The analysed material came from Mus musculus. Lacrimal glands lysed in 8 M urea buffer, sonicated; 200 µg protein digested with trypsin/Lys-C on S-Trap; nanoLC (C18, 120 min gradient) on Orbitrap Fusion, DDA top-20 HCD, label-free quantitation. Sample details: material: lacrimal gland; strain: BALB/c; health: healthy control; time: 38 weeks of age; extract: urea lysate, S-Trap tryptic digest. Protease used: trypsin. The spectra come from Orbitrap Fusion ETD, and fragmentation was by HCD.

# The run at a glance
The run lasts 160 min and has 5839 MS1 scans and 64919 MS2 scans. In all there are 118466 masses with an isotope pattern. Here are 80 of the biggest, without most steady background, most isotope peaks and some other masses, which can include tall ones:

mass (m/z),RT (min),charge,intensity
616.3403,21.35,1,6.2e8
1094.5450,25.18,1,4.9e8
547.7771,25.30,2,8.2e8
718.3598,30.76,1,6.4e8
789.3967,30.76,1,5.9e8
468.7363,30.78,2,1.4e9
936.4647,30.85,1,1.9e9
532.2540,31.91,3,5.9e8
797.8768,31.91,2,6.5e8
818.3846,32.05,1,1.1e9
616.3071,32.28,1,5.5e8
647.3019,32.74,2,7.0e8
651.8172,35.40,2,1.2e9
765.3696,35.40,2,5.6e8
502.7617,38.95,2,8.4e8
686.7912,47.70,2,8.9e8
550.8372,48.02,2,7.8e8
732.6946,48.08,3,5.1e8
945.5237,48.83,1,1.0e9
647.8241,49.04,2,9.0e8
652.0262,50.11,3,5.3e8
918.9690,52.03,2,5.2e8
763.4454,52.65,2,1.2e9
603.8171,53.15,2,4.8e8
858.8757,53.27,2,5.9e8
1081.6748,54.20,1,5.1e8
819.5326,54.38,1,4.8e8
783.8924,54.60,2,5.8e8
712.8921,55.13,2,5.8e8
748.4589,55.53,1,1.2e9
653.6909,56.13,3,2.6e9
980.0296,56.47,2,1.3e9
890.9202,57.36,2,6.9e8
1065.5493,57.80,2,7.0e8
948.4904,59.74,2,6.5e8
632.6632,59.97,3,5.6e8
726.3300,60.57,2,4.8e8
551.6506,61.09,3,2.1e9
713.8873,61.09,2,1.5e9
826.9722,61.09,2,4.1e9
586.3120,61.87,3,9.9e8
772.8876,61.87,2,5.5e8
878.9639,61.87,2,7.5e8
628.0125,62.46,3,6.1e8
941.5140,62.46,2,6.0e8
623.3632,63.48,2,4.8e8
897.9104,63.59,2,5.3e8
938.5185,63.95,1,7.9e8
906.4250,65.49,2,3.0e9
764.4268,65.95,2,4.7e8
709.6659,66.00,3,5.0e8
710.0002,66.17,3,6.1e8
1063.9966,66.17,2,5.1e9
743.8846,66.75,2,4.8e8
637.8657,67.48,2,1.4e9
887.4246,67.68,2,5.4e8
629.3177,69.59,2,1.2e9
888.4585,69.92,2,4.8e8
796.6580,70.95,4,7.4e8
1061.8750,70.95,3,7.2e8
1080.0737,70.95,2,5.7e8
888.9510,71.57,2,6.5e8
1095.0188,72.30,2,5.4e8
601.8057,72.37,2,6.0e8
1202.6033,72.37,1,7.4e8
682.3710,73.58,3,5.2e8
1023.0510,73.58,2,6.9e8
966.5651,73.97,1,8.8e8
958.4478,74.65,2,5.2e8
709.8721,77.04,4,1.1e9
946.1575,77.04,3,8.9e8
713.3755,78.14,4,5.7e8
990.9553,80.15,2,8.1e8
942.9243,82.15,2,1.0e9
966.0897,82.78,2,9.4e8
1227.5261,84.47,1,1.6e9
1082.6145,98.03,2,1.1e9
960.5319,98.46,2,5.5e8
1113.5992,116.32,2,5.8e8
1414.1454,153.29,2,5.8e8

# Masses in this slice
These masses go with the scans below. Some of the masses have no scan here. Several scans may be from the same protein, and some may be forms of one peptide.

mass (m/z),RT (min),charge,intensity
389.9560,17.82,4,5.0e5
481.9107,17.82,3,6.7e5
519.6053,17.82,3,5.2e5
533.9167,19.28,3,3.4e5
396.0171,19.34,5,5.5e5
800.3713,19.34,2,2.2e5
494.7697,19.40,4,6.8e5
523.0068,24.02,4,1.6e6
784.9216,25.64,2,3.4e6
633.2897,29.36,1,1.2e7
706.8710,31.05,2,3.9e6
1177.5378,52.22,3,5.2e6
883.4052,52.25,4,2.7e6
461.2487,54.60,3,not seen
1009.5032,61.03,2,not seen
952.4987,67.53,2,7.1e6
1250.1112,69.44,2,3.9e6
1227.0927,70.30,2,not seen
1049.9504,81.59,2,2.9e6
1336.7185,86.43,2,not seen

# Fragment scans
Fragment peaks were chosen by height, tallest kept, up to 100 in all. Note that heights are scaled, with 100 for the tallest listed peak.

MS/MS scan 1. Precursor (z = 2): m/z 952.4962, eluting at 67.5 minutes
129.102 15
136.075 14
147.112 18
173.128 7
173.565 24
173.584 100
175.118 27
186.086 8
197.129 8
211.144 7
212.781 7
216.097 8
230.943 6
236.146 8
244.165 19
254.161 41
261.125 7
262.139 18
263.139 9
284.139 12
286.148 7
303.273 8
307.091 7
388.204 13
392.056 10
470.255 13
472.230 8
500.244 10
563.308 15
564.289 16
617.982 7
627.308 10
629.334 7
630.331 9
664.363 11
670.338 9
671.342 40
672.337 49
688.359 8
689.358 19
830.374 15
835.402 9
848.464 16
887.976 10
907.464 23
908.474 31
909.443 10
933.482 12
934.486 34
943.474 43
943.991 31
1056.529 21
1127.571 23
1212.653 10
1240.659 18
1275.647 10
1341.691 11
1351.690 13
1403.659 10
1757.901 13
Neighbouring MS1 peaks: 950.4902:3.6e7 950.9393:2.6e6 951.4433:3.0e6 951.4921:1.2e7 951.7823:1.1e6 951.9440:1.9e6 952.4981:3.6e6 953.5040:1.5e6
Proposed peptide: ESEREQAILALTSTLDK
ID confidence: strong, 90%
Assignments: {"b12++": 671.342, "precursor-NH3++": 943.991, "b10": 1127.571, "b9": 1056.529, "y2": 262.139, "y1": 147.112, "b11": 1240.659, "b10++": 564.289, "y8": 848.464, "y1-H2O": 129.102, "y5": 563.308, "b7": 830.374, "b16": 1757.901, "b12": 1341.691, "y6": 664.363, "y16++": 887.976, "a11": 1212.653, "b8++": 472.230}

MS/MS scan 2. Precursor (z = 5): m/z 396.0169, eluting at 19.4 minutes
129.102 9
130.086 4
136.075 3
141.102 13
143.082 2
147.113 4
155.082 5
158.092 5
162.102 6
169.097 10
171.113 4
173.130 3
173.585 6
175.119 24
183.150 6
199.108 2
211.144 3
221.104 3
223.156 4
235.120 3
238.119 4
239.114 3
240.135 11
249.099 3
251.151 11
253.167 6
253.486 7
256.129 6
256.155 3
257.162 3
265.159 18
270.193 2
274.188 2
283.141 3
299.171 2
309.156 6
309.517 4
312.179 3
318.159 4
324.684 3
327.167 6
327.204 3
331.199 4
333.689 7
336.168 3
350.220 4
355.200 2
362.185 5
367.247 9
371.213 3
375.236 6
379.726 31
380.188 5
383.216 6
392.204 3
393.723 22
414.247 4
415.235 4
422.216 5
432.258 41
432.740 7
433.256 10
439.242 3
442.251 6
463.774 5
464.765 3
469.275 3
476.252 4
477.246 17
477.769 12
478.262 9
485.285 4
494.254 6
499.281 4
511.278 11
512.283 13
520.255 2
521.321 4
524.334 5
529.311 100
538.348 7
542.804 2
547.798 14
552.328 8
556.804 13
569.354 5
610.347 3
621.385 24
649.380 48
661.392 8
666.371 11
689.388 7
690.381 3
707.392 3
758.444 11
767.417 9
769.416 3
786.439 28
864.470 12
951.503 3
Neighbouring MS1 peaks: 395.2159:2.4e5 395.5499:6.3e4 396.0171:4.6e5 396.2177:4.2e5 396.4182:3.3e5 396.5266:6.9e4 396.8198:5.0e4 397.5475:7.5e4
Proposed peptide: PIRPGQHPAASPTHPGTVR
ID confidence: very strong, 99%
Assignments: {"y5": 529.311, "b6": 649.380, "y4": 432.258, "b7": 786.439, "y1": 175.119, "a6": 621.385, "b7++": 393.723, "y5++": 265.159, "b11-H2O++": 547.798, "internal PA-CO": 141.102, "b11++": 556.804, "y5-NH3": 512.283, "y8": 864.470, "b9++": 477.769, "internal PAA": 240.135, "a7": 758.444, "y6": 666.371, "internal PA": 169.097, "b3": 367.247, "y7": 767.417, "y8++": 432.740, "y6++": 333.689, "b8++": 442.251, "y3": 375.236, "internal ASP": 256.129, "internal PAAS": 327.167, "a2": 183.150, "internal PG": 155.082, "y1-NH3": 158.092, "b5": 521.321, "y4-H2O": 414.247, "internal PT-CO": 171.113, "internal ASP-H2O": 238.119, "y9++": 476.252, "b3-NH3": 350.220, "internal PTH-H2O": 318.159, "y4-NH3": 415.235, "internal HP": 235.120, "internal PGQ": 283.141, "b7-NH3": 769.416, "internal TH-H2O": 221.104, "internal TH": 239.114, "y9": 951.503, "y6-H2O++": 324.684, "internal RPGQ": 439.242, "b2": 211.144, "y2-NH3": 257.162, "internal PTH": 336.168, "y5-H2O++": 256.155, "internal IR": 270.193, "internal AA": 143.082, "internal PGTV": 355.200, "y2": 274.188, "internal PT": 199.108}

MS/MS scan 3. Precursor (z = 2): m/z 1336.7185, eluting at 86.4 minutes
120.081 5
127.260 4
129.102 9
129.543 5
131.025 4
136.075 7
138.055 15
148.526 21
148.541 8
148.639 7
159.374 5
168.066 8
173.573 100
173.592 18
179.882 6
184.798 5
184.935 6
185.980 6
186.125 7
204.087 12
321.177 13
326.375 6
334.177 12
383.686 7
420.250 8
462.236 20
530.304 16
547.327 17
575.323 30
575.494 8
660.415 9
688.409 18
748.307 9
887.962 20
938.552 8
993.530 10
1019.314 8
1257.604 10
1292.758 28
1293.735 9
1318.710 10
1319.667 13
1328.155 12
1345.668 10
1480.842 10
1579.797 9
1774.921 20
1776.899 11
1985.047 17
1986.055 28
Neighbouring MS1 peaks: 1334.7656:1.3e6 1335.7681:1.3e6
Proposed peptide: YGIQILPLPVMGGQSQASDVVVVSSK
ID confidence: strong, 90%
Assignments: {"b5": 575.323, "y20 iso1": 1986.055, "y18++": 887.962, "b4": 462.236, "y18": 1774.921, "b6": 688.409, "y20": 1985.047, "a5": 547.327, "y3": 321.177, "b3": 334.177, "y1-H2O": 129.102, "a6": 660.415, "y4": 420.250, "Y immonium": 136.075}

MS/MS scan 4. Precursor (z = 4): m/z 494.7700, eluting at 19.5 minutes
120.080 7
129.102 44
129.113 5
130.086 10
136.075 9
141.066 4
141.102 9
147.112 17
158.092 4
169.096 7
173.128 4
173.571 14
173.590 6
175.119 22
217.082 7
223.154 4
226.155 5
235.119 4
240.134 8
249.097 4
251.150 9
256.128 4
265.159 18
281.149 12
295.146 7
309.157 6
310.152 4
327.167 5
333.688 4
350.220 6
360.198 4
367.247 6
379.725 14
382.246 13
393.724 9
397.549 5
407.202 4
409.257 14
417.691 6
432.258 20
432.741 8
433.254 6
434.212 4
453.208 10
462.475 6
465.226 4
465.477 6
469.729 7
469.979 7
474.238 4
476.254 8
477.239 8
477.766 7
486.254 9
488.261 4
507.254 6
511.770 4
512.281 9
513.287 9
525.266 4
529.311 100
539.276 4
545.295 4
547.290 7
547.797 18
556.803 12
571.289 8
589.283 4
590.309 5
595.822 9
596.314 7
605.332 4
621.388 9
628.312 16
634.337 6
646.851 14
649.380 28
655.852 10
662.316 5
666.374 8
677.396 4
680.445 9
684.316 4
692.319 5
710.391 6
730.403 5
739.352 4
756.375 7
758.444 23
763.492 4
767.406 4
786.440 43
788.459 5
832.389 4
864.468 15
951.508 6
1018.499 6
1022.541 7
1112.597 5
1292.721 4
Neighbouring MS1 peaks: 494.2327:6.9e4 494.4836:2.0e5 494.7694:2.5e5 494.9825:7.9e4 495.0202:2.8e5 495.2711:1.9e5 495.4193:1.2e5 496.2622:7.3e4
The same neutral mass as scan 2, in a different charge state and at about the same time. Recurring here: that scan's y5++, y6, y6++, y7, y8, y8++, y9 and y9++.
Proposed peptide: PIRPGQHPAASPTHPGTVR
ID confidence: very strong, 99%
Assignments: {"y5": 529.311, "b7": 786.440, "b6": 649.380, "a7": 758.444, "y1": 175.119, "y4": 432.258, "y5++": 265.159, "b11-H2O++": 547.797, "y8": 864.468, "b13-H2O++": 646.851, "b11++": 556.803, "b13++": 655.852, "a6": 621.388, "internal PA-CO": 141.102, "b7++": 393.724, "b10++": 513.287, "y12++": 595.822, "y5-NH3": 512.281, "internal PAA": 240.134, "y8++": 432.741, "y9++": 476.254, "y6": 666.374, "b12-H2O++": 596.314, "y11++": 547.290, "b9++": 477.766, "internal PA": 169.096, "y10": 1022.541, "y9": 951.508, "b3": 367.247, "b3-NH3": 350.220, "y12+++": 397.549, "internal PAAS": 327.167, "R immonium": 129.113, "b11": 1112.597, "y1-NH3": 158.092, "y10++": 511.770, "b12++": 605.332, "y7": 767.406, "internal HP": 235.119, "internal ASP": 256.128, "y6++": 333.688, "internal PAASPT": 525.266}

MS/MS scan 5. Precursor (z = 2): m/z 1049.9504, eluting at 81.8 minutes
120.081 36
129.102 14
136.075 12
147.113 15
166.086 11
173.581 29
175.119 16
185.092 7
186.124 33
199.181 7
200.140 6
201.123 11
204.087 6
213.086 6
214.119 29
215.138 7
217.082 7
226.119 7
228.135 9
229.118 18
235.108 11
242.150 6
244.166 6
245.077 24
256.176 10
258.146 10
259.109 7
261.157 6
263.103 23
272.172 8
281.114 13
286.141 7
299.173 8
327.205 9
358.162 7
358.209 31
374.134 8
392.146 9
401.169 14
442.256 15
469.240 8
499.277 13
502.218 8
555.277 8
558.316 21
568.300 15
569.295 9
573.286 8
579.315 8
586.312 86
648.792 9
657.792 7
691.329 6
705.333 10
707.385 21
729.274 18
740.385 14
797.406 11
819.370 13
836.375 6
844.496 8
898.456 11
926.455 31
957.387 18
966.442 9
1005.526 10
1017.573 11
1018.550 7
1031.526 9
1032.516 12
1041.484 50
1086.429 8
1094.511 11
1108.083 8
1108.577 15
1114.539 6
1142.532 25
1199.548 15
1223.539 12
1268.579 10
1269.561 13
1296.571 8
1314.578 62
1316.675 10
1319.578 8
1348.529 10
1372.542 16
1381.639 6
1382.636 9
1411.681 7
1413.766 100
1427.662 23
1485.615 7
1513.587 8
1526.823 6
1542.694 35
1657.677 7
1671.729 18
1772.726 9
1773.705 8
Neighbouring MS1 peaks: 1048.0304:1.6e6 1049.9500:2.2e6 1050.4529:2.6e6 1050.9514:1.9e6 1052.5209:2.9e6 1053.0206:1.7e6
Proposed peptide: RVWGSPGGEDTGDLDEFDF
ID confidence: very strong, 99%
Assignments: {"b5": 586.312, "b13": 1314.578, "b10": 1041.484, "F immonium": 120.081, "b15": 1542.694, "b9": 926.455, "b11": 1142.532, "y2-H2O": 263.103, "b14": 1427.662, "a5": 558.316, "b16": 1671.729, "y8": 957.387, "b3": 442.256, "b12": 1199.548, "b5-H2O": 568.300, "b7": 740.385, "internal GDLD": 401.169, "y2": 281.114, "b4": 499.277, "y1": 166.086, "a9": 898.456, "b8": 797.406, "b2": 256.176, "b14-H2O++": 705.333, "internal DEF": 392.146, "b13-H2O++": 648.792, "b13-H2O": 1296.571, "y14": 1513.587, "internal DEF-H2O": 374.134, "b13++": 657.792, "y16": 1657.677, "internal LDE": 358.162, "internal GDL": 286.141, "b16++": 836.375, "a11": 1114.539}

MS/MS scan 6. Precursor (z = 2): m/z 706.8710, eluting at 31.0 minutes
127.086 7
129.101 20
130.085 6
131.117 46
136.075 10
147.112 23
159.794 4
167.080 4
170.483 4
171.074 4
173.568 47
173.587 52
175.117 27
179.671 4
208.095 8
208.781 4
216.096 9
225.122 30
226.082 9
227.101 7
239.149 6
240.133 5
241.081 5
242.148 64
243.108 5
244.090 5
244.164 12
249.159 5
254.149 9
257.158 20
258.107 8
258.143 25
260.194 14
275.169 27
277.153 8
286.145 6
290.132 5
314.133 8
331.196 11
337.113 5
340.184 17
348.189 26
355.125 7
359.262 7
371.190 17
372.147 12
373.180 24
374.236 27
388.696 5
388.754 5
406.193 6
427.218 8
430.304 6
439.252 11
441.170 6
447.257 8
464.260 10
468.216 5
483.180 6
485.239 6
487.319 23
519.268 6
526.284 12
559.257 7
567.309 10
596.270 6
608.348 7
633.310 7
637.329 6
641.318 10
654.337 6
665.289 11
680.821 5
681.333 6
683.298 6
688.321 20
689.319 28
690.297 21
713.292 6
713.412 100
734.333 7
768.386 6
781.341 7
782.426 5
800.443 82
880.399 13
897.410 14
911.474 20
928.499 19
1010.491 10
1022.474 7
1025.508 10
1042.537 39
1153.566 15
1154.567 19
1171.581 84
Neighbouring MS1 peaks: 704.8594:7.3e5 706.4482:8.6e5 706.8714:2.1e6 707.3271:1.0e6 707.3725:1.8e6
Proposed peptide: LQENQSPELVQK
ID confidence: very strong, 99%
Assignments: {"y6": 713.412, "y10": 1171.581, "y7": 800.443, "b2": 242.148, "y9": 1042.537, "b2-NH3": 225.122, "y3": 374.236, "y2": 275.169, "y2-NH3": 258.143, "y4": 487.319, "y1": 147.112, "y1-H2O": 129.101, "y8-NH3": 911.474, "y2-H2O": 257.158, "y10-NH3": 1154.567, "y8": 928.499, "b3": 371.190, "internal PEL": 340.184, "y10-H2O": 1153.566, "internal QEN": 372.147, "internal PELV": 439.252, "y9-NH3": 1025.508, "internal PELVQ": 567.309, "y11-H2O++": 641.318, "internal EN-H2O": 226.082, "internal QS": 216.096, "internal QE": 258.107, "internal SPEL": 427.218, "internal SPE": 314.133, "b9-NH3": 1022.474, "internal PE": 227.101, "b6-NH3": 683.298, "y1-NH3": 130.085, "internal NQ": 243.108, "internal EN": 244.090, "y7-H2O": 782.426}

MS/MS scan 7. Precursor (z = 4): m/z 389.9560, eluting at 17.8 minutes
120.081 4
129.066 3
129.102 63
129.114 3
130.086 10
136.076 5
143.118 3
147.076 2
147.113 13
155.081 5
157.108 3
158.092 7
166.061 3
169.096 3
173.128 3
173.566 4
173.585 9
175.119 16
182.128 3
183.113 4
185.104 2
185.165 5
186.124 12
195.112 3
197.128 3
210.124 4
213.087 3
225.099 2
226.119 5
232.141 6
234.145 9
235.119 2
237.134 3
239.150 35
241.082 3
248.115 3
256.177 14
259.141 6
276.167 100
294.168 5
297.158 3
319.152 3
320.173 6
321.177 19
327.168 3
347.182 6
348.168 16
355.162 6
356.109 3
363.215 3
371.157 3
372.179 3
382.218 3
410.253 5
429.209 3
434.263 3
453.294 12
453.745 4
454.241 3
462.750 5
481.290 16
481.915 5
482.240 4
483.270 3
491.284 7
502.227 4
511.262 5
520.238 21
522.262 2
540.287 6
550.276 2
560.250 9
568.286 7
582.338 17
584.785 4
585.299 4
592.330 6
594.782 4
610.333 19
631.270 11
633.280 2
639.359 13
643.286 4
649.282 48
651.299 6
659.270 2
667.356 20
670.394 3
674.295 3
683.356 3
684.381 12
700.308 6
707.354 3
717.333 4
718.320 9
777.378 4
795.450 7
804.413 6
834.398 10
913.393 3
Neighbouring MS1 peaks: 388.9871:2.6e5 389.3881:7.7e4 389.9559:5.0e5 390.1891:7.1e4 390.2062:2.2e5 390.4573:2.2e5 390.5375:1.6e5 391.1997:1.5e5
Proposed peptide: IVRPGAEGKEEDTR
ID confidence: very strong, 99%
Assignments: {"y2": 276.167, "y5": 649.282, "y4": 520.238, "y1": 175.119, "y5-H2O": 631.270, "y7": 834.398, "y1-NH3": 158.092, "internal PGAE": 355.162, "y2-NH3": 259.141, "a2": 185.165, "internal PGA": 226.119, "internal VRPG": 410.253, "y13+++": 481.915, "y11++": 594.782, "y6": 777.378, "y4-H2O": 502.227, "internal RPGA": 382.218, "y1-H2O": 157.108, "R immonium": 129.114}
Likely also present: QVHPDTGISSK [z=3] - y1 147.113, y2 234.145, y3 321.177, y4 434.263, y5 491.284, y6 592.330, y8 804.413

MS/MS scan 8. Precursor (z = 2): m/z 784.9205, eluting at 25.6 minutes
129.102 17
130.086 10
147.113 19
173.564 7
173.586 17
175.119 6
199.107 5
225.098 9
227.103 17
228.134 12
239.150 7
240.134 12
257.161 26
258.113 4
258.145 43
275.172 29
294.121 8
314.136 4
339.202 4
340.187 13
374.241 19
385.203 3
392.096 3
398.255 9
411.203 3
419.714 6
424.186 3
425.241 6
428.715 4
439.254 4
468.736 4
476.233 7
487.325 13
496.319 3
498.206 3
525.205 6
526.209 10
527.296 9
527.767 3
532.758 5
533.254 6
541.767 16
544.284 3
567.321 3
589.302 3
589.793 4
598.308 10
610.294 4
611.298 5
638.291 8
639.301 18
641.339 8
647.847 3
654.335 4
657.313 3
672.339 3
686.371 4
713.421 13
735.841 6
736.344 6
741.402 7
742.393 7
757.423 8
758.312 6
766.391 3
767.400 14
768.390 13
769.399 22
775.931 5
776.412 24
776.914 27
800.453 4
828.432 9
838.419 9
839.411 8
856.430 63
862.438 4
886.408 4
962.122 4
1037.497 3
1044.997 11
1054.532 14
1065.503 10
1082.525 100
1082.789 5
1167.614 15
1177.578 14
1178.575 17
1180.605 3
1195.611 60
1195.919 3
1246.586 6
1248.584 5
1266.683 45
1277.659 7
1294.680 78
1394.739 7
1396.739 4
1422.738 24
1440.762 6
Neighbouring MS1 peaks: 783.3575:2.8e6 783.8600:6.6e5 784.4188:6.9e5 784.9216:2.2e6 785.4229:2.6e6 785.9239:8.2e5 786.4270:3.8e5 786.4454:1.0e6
Against scan 6, this peptide measures about 156.10 Da heavier. Recurring here: scan 6's y1, y2, y3, y4, y6 and y7. Shifted by that mass: that scan's b2 to 398.255 (b3 here), b3 to 527.296 (b4 here).
Proposed peptide: RLQENQSPELVQK
ID confidence: very strong, 99%
Assignments: {"b9": 1082.525, "b11": 1294.680, "b7": 856.430, "b10": 1195.611, "a11": 1266.683, "y2-NH3": 258.145, "y2": 275.172, "precursor-NH3++ iso1": 776.914, "y2-H2O": 257.161, "precursor-NH3++": 776.412, "b12": 1422.738, "b6": 769.399, "y3": 374.241, "y1": 147.113, "y1-H2O": 129.102, "internal PE": 227.103, "b10-NH3": 1178.575, "b9++": 541.767, "a10": 1167.614, "a9": 1054.532, "y6": 713.421, "y4": 487.325, "internal PEL": 340.187, "internal VQ": 228.134, "y1-NH3": 130.086, "b10++": 598.308, "b9-NH3": 1065.503, "b4": 527.296, "a7": 828.432, "b3": 398.255, "b7-H2O": 838.419, "b5": 641.339, "b7-NH3": 839.411, "y12-H2O": 1394.739, "a6": 741.402, "b11-NH3": 1277.659, "b9-NH3++": 533.254, "b7-H2O++": 419.714, "internal PE-CO": 199.107, "b9-H2O++": 532.758, "internal SPE": 314.136, "b8-NH3++": 468.736, "b10-NH3++": 589.793, "b7++": 428.715, "internal PELV": 439.254, "y7": 800.453, "b10-H2O++": 589.302, "b11++": 647.847, "b6++": 385.203}

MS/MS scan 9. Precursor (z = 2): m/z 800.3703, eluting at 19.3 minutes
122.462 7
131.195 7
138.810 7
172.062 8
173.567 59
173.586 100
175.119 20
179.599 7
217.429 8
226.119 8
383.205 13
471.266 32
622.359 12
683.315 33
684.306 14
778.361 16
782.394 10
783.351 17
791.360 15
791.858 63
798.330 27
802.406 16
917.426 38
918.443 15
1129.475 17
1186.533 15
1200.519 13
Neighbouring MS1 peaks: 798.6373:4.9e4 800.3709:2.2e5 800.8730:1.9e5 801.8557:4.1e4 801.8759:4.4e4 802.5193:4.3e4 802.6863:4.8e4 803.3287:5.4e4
Proposed peptide: REQPGDDTTEAPQR
ID confidence: strong, 90%
Assignments: {"precursor-NH3++": 791.858, "y8": 917.426, "b6": 683.315, "y4": 471.266, "b7": 798.330, "y1": 175.119, "b10": 1129.475, "y7": 802.406, "precursor-H2O++": 791.360, "y11": 1186.533, "y3-NH3": 383.205, "b11": 1200.519, "internal QP": 226.119}

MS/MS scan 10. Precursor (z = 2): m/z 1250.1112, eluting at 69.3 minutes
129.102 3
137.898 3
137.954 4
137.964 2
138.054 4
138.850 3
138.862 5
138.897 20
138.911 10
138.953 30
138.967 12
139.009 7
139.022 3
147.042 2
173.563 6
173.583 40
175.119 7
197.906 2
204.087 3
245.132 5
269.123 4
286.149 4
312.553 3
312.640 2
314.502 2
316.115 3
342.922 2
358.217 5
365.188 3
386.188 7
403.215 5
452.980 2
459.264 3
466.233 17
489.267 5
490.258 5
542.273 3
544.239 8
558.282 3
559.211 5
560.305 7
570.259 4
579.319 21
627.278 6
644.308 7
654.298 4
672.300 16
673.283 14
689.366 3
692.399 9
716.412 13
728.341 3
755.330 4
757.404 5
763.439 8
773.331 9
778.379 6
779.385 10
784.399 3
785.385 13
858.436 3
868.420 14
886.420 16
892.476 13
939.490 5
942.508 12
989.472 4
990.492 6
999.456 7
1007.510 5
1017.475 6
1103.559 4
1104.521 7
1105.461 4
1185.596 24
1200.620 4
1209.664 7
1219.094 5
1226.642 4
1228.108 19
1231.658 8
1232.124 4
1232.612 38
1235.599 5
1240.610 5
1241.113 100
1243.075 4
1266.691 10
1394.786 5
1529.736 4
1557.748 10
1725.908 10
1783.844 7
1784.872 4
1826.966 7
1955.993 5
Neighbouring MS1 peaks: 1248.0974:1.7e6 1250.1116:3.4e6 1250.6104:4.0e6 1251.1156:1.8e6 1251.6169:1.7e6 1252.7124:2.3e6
Proposed peptide: EREEETPAYQGPGIPELLSPMR
ID confidence: very strong, 99%
Assignments: {"precursor-H2O++": 1241.113, "y21++": 1185.596, "b5": 673.283, "y6": 716.412, "y8": 942.508, "b14": 1557.748, "y12": 1266.691, "y16": 1725.908, "b4": 544.239, "y1": 175.119, "y17": 1826.966, "y3-NH3": 386.188, "b16": 1783.844, "y11": 1209.664, "y18": 1955.993, "y3": 403.215, "a14": 1529.736, "b9": 1105.461, "b2": 286.149, "b2-NH3": 269.123, "y13-NH3++": 689.366}

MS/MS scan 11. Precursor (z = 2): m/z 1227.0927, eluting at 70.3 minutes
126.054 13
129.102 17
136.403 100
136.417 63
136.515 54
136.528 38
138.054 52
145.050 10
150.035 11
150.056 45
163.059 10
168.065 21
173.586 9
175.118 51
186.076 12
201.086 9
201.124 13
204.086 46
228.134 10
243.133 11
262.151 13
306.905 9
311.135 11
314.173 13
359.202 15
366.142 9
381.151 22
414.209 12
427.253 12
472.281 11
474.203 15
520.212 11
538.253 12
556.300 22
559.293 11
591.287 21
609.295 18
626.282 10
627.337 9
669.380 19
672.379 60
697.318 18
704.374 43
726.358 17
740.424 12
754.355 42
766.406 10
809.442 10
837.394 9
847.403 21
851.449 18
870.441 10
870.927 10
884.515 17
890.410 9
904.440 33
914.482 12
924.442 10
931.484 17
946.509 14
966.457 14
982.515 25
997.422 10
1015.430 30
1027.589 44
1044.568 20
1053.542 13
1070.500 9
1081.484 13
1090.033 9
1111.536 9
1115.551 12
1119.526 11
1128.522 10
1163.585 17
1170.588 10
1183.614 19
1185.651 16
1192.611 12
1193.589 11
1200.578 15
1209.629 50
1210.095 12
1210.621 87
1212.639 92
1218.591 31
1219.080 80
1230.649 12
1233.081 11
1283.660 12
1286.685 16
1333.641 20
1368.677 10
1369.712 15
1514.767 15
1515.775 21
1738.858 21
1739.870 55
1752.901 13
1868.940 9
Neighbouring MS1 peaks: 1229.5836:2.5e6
Proposed peptide: EGVTEAGAPQGSSAPPLPC[Methylthio]VLSPSR
ID confidence: strong, 90%
Assignments: {"y1": 175.118, "y8": 904.440, "precursor-NH3++": 1218.591, "y17": 1738.858, "b8-H2O": 697.318, "y13": 1369.712, "y3": 359.202, "y2": 262.151, "b7-H2O": 626.282}

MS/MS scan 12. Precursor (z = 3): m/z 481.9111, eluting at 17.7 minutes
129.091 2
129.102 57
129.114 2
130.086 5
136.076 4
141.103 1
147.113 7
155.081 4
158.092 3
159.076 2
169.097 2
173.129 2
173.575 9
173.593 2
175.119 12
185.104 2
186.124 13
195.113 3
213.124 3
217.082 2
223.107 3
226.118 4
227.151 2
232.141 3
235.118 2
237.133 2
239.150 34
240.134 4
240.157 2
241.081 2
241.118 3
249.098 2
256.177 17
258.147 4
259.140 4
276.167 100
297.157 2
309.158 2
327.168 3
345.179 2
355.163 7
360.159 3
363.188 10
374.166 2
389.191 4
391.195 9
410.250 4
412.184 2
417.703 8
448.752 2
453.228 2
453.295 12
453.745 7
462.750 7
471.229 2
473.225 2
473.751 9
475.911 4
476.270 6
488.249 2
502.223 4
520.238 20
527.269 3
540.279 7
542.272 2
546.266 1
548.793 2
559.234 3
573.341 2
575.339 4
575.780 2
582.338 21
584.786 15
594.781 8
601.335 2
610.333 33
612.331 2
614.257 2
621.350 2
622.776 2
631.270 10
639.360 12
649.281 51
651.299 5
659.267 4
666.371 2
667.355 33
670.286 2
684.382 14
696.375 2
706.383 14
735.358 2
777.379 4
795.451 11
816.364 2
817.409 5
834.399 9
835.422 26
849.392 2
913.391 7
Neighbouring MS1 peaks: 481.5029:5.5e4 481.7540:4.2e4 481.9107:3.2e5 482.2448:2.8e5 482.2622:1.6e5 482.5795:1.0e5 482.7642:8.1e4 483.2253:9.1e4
Against scan 7, this peptide measures about 113.08 Da lighter. The two peak together, so the shorter may have broken off the longer in the ion source. The peaks in common include that scan's y1, y2, y4, y5, y6, y7 and y11++.
Proposed peptide: VRPGAEGKEEDTR
ID confidence: very strong, 99%
Assignments: {"y2": 276.167, "y5": 649.281, "b2-NH3": 239.150, "b7": 667.355, "b6": 610.333, "a6": 582.338, "y4": 520.238, "b2": 256.177, "b11++": 584.786, "internal GK": 186.124, "a7": 639.360, "y1": 175.119, "b8": 795.451, "y5-H2O": 631.270, "y3": 391.195, "y7": 834.399, "y7++": 417.703, "y11++": 594.781, "b9-H2O++": 453.745, "internal PGAEGK": 540.279, "internal PGAE": 355.163, "b9++": 462.750, "y2-NH3": 259.140, "y6": 777.379, "internal PGA": 226.118, "y4-H2O": 502.223, "internal KE-H2O": 240.134, "internal KE": 258.147, "internal PG": 155.081, "y6++": 389.191, "precursor-H2O+++": 475.911, "b4": 410.250, "b10++": 527.269, "y1-NH3": 158.092, "b5-H2O++": 232.141, "b2-NH3 iso1": 240.157, "b6-NH3++": 297.157, "y3-NH3": 374.166, "internal DT": 217.082, "b11-H2O++": 575.780, "R immonium": 129.114, "internal PGAEG": 412.184}

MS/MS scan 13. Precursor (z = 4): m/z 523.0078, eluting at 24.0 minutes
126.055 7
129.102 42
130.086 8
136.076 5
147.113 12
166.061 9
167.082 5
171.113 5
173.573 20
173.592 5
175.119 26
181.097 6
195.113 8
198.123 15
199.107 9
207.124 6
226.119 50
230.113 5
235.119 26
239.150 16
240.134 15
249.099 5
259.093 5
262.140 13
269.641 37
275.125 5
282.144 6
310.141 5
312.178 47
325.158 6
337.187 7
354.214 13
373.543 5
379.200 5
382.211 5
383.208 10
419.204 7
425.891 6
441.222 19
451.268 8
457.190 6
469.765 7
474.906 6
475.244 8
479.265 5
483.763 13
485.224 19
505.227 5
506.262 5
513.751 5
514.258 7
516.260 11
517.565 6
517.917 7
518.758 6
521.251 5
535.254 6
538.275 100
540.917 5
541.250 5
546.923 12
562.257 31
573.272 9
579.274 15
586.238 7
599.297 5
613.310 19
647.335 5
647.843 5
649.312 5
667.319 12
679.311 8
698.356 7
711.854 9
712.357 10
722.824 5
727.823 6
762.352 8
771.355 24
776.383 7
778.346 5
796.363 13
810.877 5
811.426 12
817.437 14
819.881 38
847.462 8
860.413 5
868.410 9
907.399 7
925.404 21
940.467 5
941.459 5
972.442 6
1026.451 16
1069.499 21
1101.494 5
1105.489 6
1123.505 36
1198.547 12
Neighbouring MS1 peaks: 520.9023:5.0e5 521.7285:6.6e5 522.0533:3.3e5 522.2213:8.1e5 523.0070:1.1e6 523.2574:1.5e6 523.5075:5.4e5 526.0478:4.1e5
Proposed peptide: PQKPPPSPHPTEEEPEHR
ID confidence: very strong, 99%
Assignments: {"y4": 538.275, "b2": 226.119, "y2": 312.178, "y14++": 819.881, "y4++": 269.641, "y9": 1123.505, "y9++": 562.257, "y1": 175.119, "internal PH": 235.119, "y13++": 771.355, "y7": 925.404, "y3": 441.222, "internal PPPSPH": 613.310, "y8": 1026.451, "a2": 198.123, "y15+++": 579.274, "b3": 354.214, "y6": 796.363, "b9++": 483.763, "y14+++": 546.923, "y5": 667.319, "internal PPSPH": 516.260, "b13++ iso1": 712.357, "internal PT": 199.107, "y15++": 868.410, "b13++": 711.854, "y11++": 679.311, "b9-NH3++": 475.244, "internal PP": 195.113, "b4": 451.268, "y13-H2O++": 762.352, "b3-NH3": 337.187, "b14+++": 517.917, "y7-H2O": 907.399, "internal PTEEE": 586.238, "internal PSPH": 419.204, "b14++": 776.383, "y9-H2O": 1105.489, "internal PH-CO": 207.124, "y5-H2O++": 325.158, "internal PPS": 282.144, "b13+++": 474.906, "internal PT-H2O": 181.097, "precursor-NH3++++": 518.758, "internal PT-CO": 171.113, "b12++ iso1": 647.843, "y6-H2O": 778.346, "internal PPPS": 379.200, "internal EE": 259.093, "y12++": 722.824, "b12++": 647.335, "y5-H2O": 649.312, "y4-NH3": 521.251, "y14-H2O++": 810.877}

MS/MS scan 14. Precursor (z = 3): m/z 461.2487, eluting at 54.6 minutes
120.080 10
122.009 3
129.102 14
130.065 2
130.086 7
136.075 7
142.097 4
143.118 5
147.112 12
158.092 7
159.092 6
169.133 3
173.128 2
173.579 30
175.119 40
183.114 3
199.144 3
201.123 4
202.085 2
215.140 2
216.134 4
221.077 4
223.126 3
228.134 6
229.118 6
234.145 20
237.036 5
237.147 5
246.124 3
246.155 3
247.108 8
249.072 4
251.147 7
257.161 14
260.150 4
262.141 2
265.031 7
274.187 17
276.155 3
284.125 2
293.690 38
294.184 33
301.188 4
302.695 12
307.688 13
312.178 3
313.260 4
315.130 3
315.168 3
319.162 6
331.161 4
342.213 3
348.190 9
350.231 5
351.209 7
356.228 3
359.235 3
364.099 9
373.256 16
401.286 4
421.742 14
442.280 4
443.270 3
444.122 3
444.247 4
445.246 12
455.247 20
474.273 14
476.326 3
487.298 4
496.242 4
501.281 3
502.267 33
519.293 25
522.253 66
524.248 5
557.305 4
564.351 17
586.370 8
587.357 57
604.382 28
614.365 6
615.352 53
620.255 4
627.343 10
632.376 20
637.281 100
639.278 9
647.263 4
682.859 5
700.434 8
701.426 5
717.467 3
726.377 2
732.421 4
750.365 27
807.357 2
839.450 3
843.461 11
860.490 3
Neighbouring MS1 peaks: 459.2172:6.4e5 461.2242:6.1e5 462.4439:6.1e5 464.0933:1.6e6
Proposed peptide: QYK[Trimethyl]GIIDC[Methylthio]VVR
ID confidence: strong, 85%
Assignments: {"y5": 637.281, "y4": 522.253, "b5-NH3": 615.352, "y1": 175.119, "b4-NH3": 502.267, "a5": 604.382, "y6": 750.365, "b4": 519.293, "precursor-H2O+++": 455.247, "b5": 632.376, "y2": 274.187, "y3": 373.256, "y2-NH3": 257.161, "b7-H2O++": 421.742, "b5-H2O++": 307.688, "b3-NH3": 445.246, "b7-NH3": 843.461, "y10++": 627.343, "internal DC[Methylthio]V": 364.099, "b4-H2O++": 251.147, "y1-NH3": 158.092, "Y immonium": 136.075, "internal DC[Methylthio]": 265.031, "b5-H2O": 614.365, "internal ID": 229.118, "internal DC[Methylthio]-CO": 237.036, "internal C[Methylthio]V": 249.072, "internal ID-CO": 201.123, "b4++": 260.150, "y5-NH3": 620.255, "internal C[Methylthio]V-CO": 221.077, "b8-H2O++": 496.242, "y3-NH3": 356.228, "b7": 860.490, "internal VV": 199.144, "b3-NH3++": 223.126, "b4-H2O": 501.281}

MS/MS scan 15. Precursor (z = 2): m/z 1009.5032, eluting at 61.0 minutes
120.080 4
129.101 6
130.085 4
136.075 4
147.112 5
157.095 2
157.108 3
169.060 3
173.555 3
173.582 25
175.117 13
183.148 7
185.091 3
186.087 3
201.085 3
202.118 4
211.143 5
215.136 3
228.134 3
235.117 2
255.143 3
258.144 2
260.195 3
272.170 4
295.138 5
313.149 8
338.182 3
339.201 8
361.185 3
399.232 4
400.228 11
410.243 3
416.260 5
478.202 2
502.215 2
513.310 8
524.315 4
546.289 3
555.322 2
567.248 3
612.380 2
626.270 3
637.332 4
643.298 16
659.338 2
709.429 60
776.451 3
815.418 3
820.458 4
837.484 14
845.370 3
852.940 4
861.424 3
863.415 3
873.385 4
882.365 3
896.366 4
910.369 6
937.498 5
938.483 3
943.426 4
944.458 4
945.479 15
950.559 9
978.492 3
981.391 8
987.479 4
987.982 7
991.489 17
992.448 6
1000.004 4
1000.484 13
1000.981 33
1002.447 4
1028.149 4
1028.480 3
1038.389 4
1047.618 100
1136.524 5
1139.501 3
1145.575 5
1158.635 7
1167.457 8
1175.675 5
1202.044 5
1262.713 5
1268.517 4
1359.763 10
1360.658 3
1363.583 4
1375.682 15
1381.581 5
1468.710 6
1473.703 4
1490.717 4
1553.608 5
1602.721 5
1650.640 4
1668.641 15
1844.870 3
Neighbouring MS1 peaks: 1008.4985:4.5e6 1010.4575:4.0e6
Proposed peptide: RLEEDTEETSGLLEQLR
ID confidence: very strong, 99%
Assignments: {"precursor-NH3++": 1000.981, "b5": 643.298, "y12": 1375.682, "precursor-H2O++": 1000.484, "y1": 175.117, "b14": 1602.721, "y3": 416.260, "b7": 873.385, "b13": 1473.703, "b3": 399.232, "y13": 1490.717, "b8": 1002.447, "y16-NH3": 1844.870, "b5-NH3": 626.270, "y1-H2O": 157.108}

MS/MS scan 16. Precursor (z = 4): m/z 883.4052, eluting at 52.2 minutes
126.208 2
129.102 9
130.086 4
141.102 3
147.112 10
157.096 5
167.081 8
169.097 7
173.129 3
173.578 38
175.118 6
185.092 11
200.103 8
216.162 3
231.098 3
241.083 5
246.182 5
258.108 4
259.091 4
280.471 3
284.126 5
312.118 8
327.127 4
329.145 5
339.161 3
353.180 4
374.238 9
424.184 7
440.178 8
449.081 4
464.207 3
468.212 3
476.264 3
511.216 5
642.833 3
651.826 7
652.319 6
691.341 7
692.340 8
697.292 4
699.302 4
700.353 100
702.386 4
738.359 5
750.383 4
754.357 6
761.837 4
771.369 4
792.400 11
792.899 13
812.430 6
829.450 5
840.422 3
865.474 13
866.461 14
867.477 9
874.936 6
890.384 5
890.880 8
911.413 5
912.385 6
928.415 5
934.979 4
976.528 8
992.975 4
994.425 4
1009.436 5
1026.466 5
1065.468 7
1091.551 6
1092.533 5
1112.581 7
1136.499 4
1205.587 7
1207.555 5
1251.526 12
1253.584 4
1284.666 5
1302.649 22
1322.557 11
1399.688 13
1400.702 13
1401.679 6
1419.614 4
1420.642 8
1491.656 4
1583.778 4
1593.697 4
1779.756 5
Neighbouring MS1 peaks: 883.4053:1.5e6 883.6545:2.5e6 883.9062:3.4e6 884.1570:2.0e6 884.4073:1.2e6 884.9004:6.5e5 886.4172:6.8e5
Proposed peptide: EEAQAGEQDLNHEAAADPAPSPPNDFQNNVQVK
ID confidence: strong, 90%
Assignments: {"y12++": 700.353, "y11": 1302.649, "y14++ iso1": 792.899, "y12 iso1": 1400.702, "y12": 1399.688, "internal PS": 185.092, "y14++": 792.400, "b12": 1322.557, "y1": 147.112, "y1-H2O": 129.102, "y3": 374.238, "internal AQ": 200.103, "b4-H2O": 440.178, "y8": 976.528, "b17++ iso1": 890.880, "b3-H2O": 312.118, "internal PS-H2O": 167.081, "y11++": 651.826, "internal PPND": 424.184, "internal PA": 169.097, "y10": 1205.587, "y12-H2O++": 691.341, "y9": 1091.551, "y7-NH3": 812.430, "b17++": 890.384, "internal ADP": 284.126, "b17": 1779.756, "internal EAQ": 329.145, "b2-H2O": 241.083, "b5-H2O": 511.216, "y7": 829.450, "internal PS-CO": 157.096, "y2": 246.182, "y14": 1583.778, "b7-H2O": 697.292, "b2": 259.091, "y1-NH3": 130.086, "b15": 1593.697, "internal EQ": 258.108, "b14++": 761.837, "internal PAPS": 353.180, "y11-H2O++": 642.833, "a2": 231.098, "internal PA-CO": 141.102}

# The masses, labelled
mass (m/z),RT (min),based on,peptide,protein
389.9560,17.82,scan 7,IVRPGAEGKEEDTR,Os9
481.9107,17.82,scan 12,VRPGAEGKEEDTR,Os9
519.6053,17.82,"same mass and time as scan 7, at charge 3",IVRPGAEGKEEDTR,Os9
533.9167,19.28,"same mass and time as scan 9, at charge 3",REQPGDDTTEAPQR,Os9
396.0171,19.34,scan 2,PIRPGQHPAASPTHPGTVR,Kif5b
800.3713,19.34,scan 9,REQPGDDTTEAPQR,Os9
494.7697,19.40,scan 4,PIRPGQHPAASPTHPGTVR,Kif5b
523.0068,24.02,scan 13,PQKPPPSPHPTEEEPEHR,Os9
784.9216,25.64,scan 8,RLQENQSPELVQK,Os9
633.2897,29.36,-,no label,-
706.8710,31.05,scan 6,LQENQSPELVQK,Os9
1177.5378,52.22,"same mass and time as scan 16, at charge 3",EEAQAGEQDLNHEAAADPAPSPPNDFQNNVQVK,Os9
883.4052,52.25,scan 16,EEAQAGEQDLNHEAAADPAPSPPNDFQNNVQVK,Os9
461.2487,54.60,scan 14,QYK[Trimethyl]GIIDC[Methylthio]VVR,Slc25a5 (or a close relative)
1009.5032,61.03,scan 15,RLEEDTEETSGLLEQLR,Golga3
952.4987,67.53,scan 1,ESEREQAILALTSTLDK,Os9
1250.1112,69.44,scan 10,EREEETPAYQGPGIPELLSPMR,Os9
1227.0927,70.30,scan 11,EGVTEAGAPQGSSAPPLPC[Methylthio]VLSPSR,Arfip1
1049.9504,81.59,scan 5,RVWGSPGGEDTGDLDEFDF,Os9
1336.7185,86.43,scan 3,YGIQILPLPVMGGQSQASDVVVVSSK,Os9

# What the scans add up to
- Scans 1, 3, 5, 6, 7, 8, 9, 10, 12, 13 and 16: 11 peptides of Protein OS-9 (Os9, Q8K2C7). These scans cover residues 41-66, 85-106, 324-356, 383-396, 488-504, 508-520, 528-545, 600-613 and 654-672 of its 672 residues.